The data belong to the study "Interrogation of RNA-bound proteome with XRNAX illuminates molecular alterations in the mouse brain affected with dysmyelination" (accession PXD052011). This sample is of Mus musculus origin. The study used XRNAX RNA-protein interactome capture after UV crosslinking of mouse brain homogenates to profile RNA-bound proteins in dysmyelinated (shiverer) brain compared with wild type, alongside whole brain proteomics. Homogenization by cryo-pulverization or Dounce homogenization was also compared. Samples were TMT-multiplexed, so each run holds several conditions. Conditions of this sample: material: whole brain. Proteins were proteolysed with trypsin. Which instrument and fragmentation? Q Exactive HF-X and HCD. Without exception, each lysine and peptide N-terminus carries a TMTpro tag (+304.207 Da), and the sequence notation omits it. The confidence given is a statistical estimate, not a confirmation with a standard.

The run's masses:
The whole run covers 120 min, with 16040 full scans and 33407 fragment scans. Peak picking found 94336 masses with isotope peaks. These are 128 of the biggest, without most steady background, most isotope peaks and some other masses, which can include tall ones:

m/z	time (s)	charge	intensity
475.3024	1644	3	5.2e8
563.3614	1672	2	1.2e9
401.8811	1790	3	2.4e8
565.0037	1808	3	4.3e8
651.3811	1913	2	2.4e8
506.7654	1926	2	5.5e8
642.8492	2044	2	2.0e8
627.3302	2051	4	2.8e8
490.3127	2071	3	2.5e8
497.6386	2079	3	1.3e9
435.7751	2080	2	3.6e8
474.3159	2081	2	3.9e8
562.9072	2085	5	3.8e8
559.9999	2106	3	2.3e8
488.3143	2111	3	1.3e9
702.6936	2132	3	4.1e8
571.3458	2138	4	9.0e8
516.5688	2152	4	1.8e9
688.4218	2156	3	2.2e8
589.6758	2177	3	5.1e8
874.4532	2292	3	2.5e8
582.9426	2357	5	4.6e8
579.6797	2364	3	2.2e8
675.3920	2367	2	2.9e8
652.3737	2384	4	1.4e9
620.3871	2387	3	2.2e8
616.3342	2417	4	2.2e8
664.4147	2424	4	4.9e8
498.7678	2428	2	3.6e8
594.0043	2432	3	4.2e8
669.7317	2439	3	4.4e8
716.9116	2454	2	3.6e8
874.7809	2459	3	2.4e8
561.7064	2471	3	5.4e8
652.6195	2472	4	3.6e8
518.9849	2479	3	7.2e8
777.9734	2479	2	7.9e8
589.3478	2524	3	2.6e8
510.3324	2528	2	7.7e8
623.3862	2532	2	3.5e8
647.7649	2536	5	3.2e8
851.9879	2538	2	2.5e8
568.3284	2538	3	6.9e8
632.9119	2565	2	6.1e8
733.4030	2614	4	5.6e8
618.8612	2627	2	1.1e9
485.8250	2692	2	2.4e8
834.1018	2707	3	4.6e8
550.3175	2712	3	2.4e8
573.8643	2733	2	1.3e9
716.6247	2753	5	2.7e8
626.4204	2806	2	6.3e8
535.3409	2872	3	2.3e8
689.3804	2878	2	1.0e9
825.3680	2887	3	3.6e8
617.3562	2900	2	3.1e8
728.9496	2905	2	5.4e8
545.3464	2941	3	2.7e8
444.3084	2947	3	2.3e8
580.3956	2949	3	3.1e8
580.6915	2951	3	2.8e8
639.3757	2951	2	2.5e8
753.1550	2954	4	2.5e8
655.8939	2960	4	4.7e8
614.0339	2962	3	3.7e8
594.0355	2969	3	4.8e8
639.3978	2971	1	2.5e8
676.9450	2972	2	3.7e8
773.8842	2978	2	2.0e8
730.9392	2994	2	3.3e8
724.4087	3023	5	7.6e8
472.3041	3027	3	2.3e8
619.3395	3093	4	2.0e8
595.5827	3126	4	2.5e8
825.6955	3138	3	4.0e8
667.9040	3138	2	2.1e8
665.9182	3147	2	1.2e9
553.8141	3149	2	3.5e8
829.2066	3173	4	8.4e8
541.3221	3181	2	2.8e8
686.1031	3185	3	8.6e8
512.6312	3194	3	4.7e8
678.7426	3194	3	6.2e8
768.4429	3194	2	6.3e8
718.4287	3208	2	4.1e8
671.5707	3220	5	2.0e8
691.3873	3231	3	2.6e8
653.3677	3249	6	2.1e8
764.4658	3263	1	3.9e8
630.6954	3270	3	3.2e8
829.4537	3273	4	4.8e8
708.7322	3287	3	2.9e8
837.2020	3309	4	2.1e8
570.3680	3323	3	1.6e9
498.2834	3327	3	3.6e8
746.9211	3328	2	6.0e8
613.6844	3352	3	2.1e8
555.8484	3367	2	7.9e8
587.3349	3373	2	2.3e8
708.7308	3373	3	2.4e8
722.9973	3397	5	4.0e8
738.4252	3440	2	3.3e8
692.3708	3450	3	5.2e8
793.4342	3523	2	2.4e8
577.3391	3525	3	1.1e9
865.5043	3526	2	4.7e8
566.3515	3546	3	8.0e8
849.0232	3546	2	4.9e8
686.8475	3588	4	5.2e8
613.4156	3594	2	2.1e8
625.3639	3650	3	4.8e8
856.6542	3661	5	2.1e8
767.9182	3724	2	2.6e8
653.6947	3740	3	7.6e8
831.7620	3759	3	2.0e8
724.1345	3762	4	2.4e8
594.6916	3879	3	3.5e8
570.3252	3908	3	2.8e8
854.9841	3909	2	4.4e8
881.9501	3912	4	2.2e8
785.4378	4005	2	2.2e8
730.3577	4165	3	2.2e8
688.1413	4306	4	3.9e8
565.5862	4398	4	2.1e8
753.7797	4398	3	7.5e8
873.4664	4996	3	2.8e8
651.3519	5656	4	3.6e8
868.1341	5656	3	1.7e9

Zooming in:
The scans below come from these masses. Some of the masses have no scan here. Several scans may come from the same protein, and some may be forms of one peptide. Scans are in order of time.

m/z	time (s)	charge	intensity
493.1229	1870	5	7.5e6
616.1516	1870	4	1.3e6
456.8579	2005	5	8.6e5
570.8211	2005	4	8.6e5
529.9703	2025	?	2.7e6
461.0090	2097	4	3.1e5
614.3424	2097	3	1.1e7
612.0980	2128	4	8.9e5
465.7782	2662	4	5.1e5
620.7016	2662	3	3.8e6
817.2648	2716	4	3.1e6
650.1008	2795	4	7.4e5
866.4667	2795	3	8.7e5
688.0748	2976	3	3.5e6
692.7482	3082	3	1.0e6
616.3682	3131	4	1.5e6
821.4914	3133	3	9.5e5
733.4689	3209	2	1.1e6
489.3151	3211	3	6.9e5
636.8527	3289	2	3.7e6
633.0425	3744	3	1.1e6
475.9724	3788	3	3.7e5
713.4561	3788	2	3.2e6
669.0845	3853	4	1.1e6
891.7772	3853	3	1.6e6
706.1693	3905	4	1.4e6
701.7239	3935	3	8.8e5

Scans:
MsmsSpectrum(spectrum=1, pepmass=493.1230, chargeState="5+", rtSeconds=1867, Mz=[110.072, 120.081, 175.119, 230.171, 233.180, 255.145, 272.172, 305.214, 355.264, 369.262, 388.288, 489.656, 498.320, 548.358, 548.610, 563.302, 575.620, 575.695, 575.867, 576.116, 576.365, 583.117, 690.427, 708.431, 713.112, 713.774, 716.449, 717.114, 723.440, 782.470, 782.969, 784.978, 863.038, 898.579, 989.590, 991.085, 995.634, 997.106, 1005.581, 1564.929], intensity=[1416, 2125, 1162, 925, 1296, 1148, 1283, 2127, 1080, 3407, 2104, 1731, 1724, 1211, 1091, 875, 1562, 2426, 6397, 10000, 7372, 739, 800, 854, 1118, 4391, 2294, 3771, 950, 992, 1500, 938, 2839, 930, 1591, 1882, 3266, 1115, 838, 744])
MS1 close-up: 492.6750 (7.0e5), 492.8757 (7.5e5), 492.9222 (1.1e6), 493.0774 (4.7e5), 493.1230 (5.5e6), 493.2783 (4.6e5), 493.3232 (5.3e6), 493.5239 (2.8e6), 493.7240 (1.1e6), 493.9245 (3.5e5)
Proposed peptide: KPAEKPPPKPR (0.99)
From: Hepatoma-derived growth factor-related protein 2 (Hdgfl2, Q3UMU9)
Matched peaks:
175.12  y1
255.15  y2-NH3
272.17  y2
305.21  tag ion
369.26  b1²⁺
489.66  b5³⁺
498.32  y6²⁺
575.70  y10³⁺
863.04  y10²⁺
898.58  y5
995.63  y6

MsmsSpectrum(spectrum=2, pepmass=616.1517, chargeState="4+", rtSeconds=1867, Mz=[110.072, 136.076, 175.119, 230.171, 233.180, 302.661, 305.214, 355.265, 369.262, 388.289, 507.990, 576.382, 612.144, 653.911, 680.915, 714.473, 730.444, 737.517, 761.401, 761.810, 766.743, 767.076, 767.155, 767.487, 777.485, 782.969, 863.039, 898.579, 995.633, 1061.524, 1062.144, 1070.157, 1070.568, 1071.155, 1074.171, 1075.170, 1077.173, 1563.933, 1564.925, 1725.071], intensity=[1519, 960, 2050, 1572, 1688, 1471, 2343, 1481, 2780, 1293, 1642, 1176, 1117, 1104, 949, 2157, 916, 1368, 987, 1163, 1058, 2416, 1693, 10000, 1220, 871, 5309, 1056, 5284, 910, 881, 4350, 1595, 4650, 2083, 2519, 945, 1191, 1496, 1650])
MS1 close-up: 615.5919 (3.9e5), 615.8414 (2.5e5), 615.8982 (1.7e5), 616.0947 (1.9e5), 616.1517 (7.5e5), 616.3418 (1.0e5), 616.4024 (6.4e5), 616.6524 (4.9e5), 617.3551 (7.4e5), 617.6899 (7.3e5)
Same neutral mass as scan 1, in a different charge state and at about the same time. Recurring here: that scan's b1²⁺, y1, y5, y6 and y10²⁺.
Proposed peptide: KPAEKPPPKPR (0.99)
From: Hepatoma-derived growth factor-related protein 2 (Hdgfl2, Q3UMU9)
Matched peaks:
175.12  y1
305.21  tag ion
369.26  b1²⁺
714.47  y7²⁺
730.44  internal-PAEK
737.52  b1
863.04  y10²⁺
898.58  y5
995.63  y6
1725.07  y10

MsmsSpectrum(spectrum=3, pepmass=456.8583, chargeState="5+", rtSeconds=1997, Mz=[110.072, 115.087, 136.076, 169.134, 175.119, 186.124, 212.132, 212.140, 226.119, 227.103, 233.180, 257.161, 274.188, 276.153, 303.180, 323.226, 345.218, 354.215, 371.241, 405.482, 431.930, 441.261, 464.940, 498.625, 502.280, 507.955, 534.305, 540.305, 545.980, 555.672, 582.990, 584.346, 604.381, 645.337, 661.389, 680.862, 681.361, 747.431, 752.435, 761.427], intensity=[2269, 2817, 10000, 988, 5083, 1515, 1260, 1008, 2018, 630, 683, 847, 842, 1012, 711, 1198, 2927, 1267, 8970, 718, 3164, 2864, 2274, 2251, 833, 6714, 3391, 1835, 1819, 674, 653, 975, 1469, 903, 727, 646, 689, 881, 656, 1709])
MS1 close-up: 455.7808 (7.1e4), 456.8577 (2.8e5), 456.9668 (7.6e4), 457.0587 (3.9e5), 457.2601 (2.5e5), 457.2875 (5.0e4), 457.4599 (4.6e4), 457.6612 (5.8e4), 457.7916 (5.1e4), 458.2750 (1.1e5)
Proposed peptide: RLDERPIHAEPQYPVR (0.99)
From: Cadherin-2 (Cdh2, P15116)
Matched peaks:
110.07  imm H
136.08  imm Y
175.12  y1
186.12  y3²⁺
226.12  internal-PQ
227.10  internal-EP
257.16  y2-NH3
274.19  y2
345.22  b3²⁺
354.22  y3-NH3
371.24  y3
441.26  b8³⁺
464.94  b9³⁺
507.96  b10³⁺
534.31  y4
540.31  b11³⁺
582.99  b12³⁺
584.35  b7-NH3²⁺
645.34  y5-NH3
661.39  b8²⁺
761.43  b10²⁺

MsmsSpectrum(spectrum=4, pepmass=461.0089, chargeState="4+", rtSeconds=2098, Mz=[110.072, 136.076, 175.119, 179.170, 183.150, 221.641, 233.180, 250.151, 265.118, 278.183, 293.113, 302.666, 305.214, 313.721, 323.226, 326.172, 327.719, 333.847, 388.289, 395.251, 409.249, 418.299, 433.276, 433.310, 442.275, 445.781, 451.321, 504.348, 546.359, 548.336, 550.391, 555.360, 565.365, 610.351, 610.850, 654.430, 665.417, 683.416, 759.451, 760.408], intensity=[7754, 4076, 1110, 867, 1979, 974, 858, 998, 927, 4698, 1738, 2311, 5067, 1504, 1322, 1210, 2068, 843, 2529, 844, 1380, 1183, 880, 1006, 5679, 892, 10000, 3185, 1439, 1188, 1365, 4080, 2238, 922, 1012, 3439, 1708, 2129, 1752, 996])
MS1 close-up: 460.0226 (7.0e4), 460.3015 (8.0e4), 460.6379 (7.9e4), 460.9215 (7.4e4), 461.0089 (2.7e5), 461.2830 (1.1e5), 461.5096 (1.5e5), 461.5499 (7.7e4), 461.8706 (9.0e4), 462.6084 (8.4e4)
Proposed peptide: HLVYESDQNK (0.99)
From: Calumenin (Calu, O35887)
Matched peaks:
110.07  imm H
136.08  imm Y
221.64  b1²⁺
265.12  internal-YE-CO
278.18  b2²⁺
293.11  internal-YE
305.21  tag ion
327.72  b3²⁺
409.25  b4²⁺
433.31  y1-H2O
442.28  b1
451.32  y1
548.34  y2-NH3
555.36  b2
565.37  y2
654.43  b3

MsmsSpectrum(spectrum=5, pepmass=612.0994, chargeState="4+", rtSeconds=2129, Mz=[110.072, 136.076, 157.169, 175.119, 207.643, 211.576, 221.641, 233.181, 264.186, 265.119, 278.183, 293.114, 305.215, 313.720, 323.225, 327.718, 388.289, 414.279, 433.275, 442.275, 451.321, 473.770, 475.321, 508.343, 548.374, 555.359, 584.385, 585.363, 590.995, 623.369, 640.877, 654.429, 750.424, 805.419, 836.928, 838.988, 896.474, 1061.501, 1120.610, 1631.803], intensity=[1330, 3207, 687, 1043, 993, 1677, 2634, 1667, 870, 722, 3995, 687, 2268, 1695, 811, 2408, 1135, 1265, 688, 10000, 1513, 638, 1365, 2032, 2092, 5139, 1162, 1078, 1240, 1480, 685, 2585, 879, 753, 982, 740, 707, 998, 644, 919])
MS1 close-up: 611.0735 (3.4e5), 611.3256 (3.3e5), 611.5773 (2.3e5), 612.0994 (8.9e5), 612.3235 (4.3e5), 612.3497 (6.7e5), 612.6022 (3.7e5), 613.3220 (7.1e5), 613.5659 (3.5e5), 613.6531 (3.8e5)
Relative to scan 4, this peptide measures about 604.36 Da heavier. The peaks in common include scan 4's b1, b1²⁺, b2, b2²⁺, b3, b3²⁺ and y1.
Proposed peptide: HLVYESDQNKDGK (0.99)
From: Calumenin (Calu, O35887)
Matched peaks:
110.07  imm H
136.08  imm Y
221.64  b1²⁺
265.12  internal-YE-CO
278.18  b2²⁺
293.11  internal-YE
305.22  tag ion
327.72  b3²⁺
414.28  a1
442.28  b1
451.32  y1
473.77  b5²⁺
508.34  y2
555.36  b2
585.36  y5²⁺
623.37  y3
640.88  y6-NH3²⁺
654.43  b3
750.42  y8²⁺
896.47  y10²⁺

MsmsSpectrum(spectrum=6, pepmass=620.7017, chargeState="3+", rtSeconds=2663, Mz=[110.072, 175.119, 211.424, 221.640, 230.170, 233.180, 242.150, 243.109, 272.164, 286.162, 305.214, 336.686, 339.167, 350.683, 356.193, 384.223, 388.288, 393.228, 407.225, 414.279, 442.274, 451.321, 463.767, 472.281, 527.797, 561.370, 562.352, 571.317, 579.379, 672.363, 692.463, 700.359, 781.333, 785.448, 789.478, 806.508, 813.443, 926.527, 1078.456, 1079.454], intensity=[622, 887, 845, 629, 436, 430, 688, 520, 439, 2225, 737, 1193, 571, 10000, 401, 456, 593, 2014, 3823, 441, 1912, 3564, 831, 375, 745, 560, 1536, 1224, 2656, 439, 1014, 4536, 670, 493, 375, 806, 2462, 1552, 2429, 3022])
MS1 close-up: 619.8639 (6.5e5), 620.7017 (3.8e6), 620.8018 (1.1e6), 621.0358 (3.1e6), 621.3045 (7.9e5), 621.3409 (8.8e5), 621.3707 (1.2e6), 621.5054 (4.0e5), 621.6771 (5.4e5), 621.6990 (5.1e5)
Proposed peptide: HEEILQNLQK (0.99)
From: CAP-Gly domain-containing linker protein 1 (Clip1, Q922J3)
Matched peaks:
110.07  imm H
221.64  b1²⁺
242.15  internal-LQ
243.11  internal-QN
286.16  b2²⁺
305.21  tag ion
350.68  b3²⁺
356.19  internal-LQN
407.23  b4²⁺
414.28  a1
442.27  b1
451.32  y1
463.77  b5²⁺
527.80  b6²⁺
561.37  y2-H2O
562.35  y2-NH3
571.32  b2
579.38  y2
672.36  a3
692.46  y3
700.36  b3
785.45  a4
789.48  y4-NH3
806.51  y4
813.44  b4
926.53  b5

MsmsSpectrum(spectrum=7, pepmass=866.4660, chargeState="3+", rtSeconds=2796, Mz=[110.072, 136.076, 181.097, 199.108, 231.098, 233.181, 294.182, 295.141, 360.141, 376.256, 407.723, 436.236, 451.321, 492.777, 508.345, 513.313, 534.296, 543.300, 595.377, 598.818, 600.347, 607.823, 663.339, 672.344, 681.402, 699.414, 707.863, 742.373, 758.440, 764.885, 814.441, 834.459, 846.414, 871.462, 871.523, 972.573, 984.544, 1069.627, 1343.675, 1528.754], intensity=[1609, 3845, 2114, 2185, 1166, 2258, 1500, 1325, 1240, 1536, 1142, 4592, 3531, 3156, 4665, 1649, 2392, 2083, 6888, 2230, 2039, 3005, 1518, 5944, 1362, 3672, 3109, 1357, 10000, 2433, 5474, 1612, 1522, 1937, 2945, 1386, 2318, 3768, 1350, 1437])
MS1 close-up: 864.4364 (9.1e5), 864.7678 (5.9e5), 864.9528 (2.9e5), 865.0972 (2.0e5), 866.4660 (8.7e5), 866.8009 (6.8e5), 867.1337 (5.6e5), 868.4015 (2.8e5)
Proposed peptide: AHSVN[Deamidated]GITEEANPTIYSGK (0.99)
From: Cold shock domain-containing protein E1 (Csde1, Q91W50)
Matched peaks:
110.07  imm H
136.08  imm Y
181.10  internal-PT-H2O
199.11  internal-PT
231.10  internal-TE
360.14  internal-TEE
376.26  b1
407.72  b5²⁺
436.24  b6²⁺
451.32  y1
492.78  b7²⁺
508.35  y2
513.31  b2
534.30  b8-H2O²⁺
543.30  b8²⁺
595.38  y3
598.82  b9-H2O²⁺
600.35  b3
607.82  b9²⁺
663.34  b10-H2O²⁺
672.34  b10²⁺
681.40  b4-H2O
699.41  b4
707.86  b11²⁺
758.44  y4
764.89  b12²⁺
814.44  b5
871.46  b6
871.52  y5
972.57  y6
984.54  b7
1069.63  y7
1343.68  b10
1528.75  b12

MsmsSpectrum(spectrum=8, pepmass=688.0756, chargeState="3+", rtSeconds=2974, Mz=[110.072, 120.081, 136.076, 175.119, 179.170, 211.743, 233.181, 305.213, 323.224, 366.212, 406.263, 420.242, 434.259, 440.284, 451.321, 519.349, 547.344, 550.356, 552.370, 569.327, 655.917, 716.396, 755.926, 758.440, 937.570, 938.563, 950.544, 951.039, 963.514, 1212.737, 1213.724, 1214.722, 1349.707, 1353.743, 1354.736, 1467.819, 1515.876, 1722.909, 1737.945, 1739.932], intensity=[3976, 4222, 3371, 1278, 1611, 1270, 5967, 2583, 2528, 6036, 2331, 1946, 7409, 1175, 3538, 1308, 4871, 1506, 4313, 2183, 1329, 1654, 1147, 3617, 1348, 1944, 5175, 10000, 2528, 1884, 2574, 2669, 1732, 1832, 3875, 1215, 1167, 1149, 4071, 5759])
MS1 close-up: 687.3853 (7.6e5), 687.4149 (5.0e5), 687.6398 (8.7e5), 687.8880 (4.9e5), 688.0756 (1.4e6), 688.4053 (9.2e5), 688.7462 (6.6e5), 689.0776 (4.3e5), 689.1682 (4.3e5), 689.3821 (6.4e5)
Proposed peptide: ELPFGDKDTK (0.99)
From: Cold shock domain-containing protein E1 (Csde1, Q91W50)
Matched peaks:
120.08  imm F
305.21  tag ion
406.26  a1
434.26  b1
451.32  y1
519.35  a2
547.34  b2
550.36  y4²⁺
552.37  y2
755.93  b8²⁺
758.44  y8²⁺
963.51  b6
1214.72  y5
1515.88  y8

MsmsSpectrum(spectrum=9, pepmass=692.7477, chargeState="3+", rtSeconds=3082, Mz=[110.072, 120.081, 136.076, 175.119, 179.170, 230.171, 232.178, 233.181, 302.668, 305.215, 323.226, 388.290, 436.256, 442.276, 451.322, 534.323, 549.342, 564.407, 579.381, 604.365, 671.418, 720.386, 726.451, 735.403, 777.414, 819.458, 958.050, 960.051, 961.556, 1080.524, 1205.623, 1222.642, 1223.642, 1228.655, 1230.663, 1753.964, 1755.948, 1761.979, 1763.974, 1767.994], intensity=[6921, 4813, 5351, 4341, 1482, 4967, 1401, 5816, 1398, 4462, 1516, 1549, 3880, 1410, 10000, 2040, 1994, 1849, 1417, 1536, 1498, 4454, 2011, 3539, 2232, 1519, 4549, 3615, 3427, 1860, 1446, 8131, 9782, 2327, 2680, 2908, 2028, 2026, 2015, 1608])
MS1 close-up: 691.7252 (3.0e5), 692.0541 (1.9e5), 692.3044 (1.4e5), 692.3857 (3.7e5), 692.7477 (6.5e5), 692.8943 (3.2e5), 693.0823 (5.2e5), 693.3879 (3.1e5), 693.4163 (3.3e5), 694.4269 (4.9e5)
Proposed peptide: MLADTEDKLK (0.99)
From: CAP-Gly domain-containing linker protein 1 (Clip1, Q922J3)
Matched peaks:
305.22  tag ion
436.26  b1
451.32  y1
549.34  b2
564.41  y2
671.42  y6²⁺
735.40  b4
1080.52  b7

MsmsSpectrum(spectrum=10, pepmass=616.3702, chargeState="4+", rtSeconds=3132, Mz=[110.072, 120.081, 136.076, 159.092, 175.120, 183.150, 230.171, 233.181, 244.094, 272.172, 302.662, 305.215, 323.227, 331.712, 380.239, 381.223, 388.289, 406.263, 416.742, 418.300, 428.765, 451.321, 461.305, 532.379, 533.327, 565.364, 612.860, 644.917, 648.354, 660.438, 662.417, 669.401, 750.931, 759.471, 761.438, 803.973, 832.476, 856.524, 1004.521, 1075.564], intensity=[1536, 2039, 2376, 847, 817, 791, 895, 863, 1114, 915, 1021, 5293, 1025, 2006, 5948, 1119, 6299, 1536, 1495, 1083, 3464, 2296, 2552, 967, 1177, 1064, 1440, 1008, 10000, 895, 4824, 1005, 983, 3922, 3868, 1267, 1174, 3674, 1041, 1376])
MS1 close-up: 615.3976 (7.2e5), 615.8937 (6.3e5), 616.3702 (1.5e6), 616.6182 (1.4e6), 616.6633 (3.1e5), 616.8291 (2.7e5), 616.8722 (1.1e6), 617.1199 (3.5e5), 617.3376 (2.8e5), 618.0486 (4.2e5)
Proposed peptide: IDDIADGAVKPPPNK (0.99)
From: Hepatoma-derived growth factor-related protein 2 (Hdgfl2, Q3UMU9)
Matched peaks:
244.09  internal-ADG
305.22  tag ion
331.71  y3²⁺
380.24  y4²⁺
418.30  b1
428.77  y5²⁺
451.32  y1
532.38  internal-VK
533.33  b2
565.36  y2
644.92  y6²⁺
648.35  b3
660.44  internal-GAVK
662.42  y3
759.47  y4
761.44  b4
803.97  b10²⁺
832.48  b5
856.52  y5
1004.52  b7
1075.56  b8

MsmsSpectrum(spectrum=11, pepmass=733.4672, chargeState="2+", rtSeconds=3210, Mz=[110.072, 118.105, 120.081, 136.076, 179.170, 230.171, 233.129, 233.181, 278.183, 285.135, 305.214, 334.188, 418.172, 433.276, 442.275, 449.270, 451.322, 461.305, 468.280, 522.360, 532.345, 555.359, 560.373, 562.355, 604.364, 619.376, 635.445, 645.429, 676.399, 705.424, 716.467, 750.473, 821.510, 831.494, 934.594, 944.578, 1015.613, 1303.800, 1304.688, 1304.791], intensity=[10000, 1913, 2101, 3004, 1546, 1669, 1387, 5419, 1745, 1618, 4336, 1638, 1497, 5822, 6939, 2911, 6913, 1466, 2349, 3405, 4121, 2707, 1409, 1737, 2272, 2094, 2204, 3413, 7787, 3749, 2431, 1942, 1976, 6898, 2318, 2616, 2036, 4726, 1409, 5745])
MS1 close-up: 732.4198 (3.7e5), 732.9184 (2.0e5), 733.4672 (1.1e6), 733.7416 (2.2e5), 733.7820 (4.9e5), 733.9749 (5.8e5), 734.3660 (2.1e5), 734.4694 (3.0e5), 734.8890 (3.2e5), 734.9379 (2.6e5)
Proposed peptide: QVLADIAK (0.99)
From: La-related protein 7 (Larp7, Q05CL8)
Matched peaks:
305.21  tag ion
433.28  b1
451.32  y1
522.36  y2
532.35  b2
635.45  y3
645.43  b3
716.47  b4
750.47  y4
821.51  y5
831.49  b5
934.59  y6
944.58  b6
1015.61  b7

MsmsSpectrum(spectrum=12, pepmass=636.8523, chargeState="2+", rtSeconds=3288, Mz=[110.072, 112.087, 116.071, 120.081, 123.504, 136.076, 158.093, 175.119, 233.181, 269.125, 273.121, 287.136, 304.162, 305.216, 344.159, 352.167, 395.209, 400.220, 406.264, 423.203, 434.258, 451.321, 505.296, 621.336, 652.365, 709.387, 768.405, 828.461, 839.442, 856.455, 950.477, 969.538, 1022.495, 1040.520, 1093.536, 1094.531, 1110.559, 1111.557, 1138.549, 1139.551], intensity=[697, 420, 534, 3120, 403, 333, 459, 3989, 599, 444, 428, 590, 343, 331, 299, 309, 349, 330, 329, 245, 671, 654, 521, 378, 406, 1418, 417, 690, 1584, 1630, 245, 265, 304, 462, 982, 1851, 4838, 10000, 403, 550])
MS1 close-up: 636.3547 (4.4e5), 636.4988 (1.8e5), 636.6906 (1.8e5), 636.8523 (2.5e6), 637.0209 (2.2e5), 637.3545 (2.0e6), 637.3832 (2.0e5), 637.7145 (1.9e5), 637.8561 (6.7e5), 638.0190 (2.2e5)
Proposed peptide: EAFGFIER (0.99)
From: Cold shock domain-containing protein E1 (Csde1, Q91W50)
Matched peaks:
112.09  imm R-NH3
120.08  imm F
158.09  y1-NH3
175.12  y1
287.14  y2-NH3
304.16  y2
305.22  tag ion
352.17  internal-FGF
400.22  y3-NH3
406.26  a1
423.20  internal-AFGF
434.26  b1
505.30  b2
621.34  y5
652.37  b3
709.39  b4
768.41  y6
828.46  a5
839.44  y7
856.46  b5
969.54  b6

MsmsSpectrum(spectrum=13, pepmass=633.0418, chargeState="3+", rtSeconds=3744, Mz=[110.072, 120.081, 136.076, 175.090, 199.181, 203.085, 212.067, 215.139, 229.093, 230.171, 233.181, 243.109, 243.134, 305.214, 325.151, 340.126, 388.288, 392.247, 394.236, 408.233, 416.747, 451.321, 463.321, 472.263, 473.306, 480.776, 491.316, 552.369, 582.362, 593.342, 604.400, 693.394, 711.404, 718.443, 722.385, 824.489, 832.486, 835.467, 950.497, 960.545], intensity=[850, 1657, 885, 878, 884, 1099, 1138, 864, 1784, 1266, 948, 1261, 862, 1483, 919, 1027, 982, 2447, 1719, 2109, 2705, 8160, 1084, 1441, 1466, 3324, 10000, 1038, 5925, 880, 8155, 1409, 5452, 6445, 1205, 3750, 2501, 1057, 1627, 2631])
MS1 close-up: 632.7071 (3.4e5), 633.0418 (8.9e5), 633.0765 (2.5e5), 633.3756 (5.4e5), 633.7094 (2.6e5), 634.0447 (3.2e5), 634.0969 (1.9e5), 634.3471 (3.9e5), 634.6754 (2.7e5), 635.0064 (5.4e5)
Proposed peptide: SVLNNQLLEMK (0.99)
From: CAP-Gly domain-containing linker protein 1 (Clip1, Q922J3)
Matched peaks:
215.14  internal-LE-CO
229.09  internal-NN
243.11  internal-NQ
243.13  internal-LE
305.21  tag ion
392.25  b1
451.32  y1
463.32  a2
473.31  b2-H2O
491.32  b2
582.36  y2
604.40  b3
693.39  y3-H2O
711.40  y3
718.44  b4
824.49  y4
832.49  b5
960.55  b6

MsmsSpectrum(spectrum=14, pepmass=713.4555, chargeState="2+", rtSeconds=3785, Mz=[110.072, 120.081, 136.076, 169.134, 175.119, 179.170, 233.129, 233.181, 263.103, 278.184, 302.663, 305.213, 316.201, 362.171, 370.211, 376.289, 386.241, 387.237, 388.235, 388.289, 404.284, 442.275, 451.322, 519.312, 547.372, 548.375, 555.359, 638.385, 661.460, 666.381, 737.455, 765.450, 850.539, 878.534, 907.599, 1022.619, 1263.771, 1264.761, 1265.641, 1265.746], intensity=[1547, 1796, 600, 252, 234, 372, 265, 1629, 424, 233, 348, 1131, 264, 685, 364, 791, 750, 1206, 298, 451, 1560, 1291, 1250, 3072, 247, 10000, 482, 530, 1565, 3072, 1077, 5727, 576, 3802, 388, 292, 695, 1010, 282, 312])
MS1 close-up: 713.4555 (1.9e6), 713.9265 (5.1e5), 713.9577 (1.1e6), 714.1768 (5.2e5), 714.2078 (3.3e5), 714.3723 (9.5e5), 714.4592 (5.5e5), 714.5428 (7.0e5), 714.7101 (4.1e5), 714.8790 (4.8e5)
Proposed peptide: VDFVIPK (0.99)
From: Cold shock domain-containing protein E1 (Csde1, Q91W50)
Matched peaks:
120.08  imm F
263.10  internal-DF
305.21  tag ion
362.17  internal-DFV
376.29  a1
404.28  b1
451.32  y1
519.31  b2
548.38  y2
638.39  a3
661.46  y3
666.38  b3
737.46  a4
765.45  b4
850.54  a5
878.53  b5
907.60  y5
1022.62  y6

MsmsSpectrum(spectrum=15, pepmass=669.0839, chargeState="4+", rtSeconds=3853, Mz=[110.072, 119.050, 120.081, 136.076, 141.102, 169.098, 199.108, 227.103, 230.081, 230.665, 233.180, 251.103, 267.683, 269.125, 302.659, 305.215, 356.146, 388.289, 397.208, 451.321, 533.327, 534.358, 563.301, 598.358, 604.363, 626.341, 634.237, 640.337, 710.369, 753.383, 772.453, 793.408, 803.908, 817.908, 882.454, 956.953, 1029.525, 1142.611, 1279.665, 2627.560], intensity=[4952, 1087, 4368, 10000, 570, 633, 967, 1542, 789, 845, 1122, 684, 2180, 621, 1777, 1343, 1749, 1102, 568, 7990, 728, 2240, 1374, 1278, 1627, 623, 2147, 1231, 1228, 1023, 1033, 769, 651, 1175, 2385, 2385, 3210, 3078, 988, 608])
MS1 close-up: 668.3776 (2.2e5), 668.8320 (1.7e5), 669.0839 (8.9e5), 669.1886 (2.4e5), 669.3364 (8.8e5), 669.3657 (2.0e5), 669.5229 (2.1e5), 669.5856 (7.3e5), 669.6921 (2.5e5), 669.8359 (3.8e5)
Proposed peptide: EEFTAFLHPEEYDYM[Oxidation]K (0.99)
From: Calumenin (Calu, O35887)
Matched peaks:
110.07  imm H
120.08  imm F
136.08  imm Y
199.11  internal-PE-CO
227.10  internal-PE
305.22  tag ion
356.15  internal-PEE
451.32  y1
534.36  y2-CH4SO
563.30  b2
598.36  y2
634.24  internal-PEEYD
640.34  b8²⁺
710.37  b3
753.38  b10²⁺
793.41  b4-H2O
817.91  b11²⁺
882.45  b5
956.95  b13²⁺
1029.53  b6
1142.61  b7
1279.67  b8

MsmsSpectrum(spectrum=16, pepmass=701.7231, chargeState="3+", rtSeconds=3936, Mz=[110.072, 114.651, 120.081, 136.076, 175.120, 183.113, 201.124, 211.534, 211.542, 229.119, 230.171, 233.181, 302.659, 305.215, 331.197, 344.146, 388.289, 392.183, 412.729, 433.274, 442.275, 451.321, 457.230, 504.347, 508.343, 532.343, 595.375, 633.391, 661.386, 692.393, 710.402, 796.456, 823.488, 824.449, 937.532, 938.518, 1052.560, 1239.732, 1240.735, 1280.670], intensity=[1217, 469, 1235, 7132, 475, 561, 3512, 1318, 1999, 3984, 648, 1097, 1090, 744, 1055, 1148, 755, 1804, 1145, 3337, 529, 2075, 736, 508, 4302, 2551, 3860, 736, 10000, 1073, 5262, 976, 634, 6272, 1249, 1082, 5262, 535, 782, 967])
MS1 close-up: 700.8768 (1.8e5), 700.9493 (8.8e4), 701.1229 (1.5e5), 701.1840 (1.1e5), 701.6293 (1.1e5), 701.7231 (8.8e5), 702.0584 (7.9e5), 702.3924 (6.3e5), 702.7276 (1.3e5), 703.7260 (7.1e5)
Proposed peptide: QVEYLDLDLDSGK (0.99)
From: GRB2-associated-binding protein 1 (Gab1, Q9QYY0)
Matched peaks:
136.08  imm Y
201.12  internal-VE-CO
229.12  internal-VE
305.22  tag ion
344.15  internal-DLD
392.18  internal-VEY
433.27  b1
451.32  y1
457.23  internal-LDLD
504.35  a2
508.34  y2
532.34  b2
595.38  y3
633.39  a3
661.39  b3
692.39  y4-H2O
710.40  y4
796.46  a4
823.49  y5
824.45  b4
937.53  b5
938.52  y6
1052.56  b6
1280.67  b8

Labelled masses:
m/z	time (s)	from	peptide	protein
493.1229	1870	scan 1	KPAEKPPPKPR	Hdgfl2
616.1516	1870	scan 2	KPAEKPPPKPR	Hdgfl2
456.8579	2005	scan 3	RLDERPIHAEPQYPVR	Cdh2
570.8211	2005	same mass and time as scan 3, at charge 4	RLDERPIHAEPQYPVR	Cdh2
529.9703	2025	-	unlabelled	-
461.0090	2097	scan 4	HLVYESDQNK	Calu
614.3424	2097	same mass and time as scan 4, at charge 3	HLVYESDQNK	Calu
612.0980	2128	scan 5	HLVYESDQNKDGK	Calu
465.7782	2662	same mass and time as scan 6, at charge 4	HEEILQNLQK	Clip1
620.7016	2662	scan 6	HEEILQNLQK	Clip1
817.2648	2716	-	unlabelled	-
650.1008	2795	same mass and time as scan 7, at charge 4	AHSVN[Deamidated]GITEEANPTIYSGK	Csde1
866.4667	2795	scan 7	AHSVN[Deamidated]GITEEANPTIYSGK	Csde1
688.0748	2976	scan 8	ELPFGDKDTK	Csde1
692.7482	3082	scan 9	MLADTEDKLK	Clip1
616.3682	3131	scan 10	IDDIADGAVKPPPNK	Hdgfl2
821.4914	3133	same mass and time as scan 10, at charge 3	IDDIADGAVKPPPNK	Hdgfl2
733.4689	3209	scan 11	QVLADIAK	Larp7
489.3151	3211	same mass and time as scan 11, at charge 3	QVLADIAK	Larp7
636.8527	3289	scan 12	EAFGFIER	Csde1
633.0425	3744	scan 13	SVLNNQLLEMK	Clip1
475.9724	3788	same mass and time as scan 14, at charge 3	VDFVIPK	Csde1
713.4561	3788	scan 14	VDFVIPK	Csde1
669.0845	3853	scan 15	EEFTAFLHPEEYDYM[Oxidation]K	Calu
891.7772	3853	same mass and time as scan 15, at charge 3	EEFTAFLHPEEYDYM[Oxidation]K	Calu
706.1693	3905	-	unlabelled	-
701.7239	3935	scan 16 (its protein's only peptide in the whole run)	QVEYLDLDLDSGK	Gab1 (rests on one peptide)

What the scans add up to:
- Scans 1, 2 and 10: 2 peptides of Hepatoma-derived growth factor-related protein 2 (Hdgfl2, Q3UMU9). These scans cover residues 25-39 and 280-290 of its 669 residues.
- Scans 4, 5 and 15: 3 peptides of Calumenin (Calu, O35887). These scans cover residues 174-189 and 272-284 of its 315 residues.
- Scans 6, 9 and 13: 3 peptides of CAP-Gly domain-containing linker protein 1 (Clip1, Q922J3). These scans cover residues 993-1012 and 1157-1167 of its 1391 residues.
- Scans 7, 8, 12 and 14: 4 peptides of Cold shock domain-containing protein E1 (Csde1, Q91W50). These scans cover residues 195-202, 289-305 and 582-600 of its 798 residues.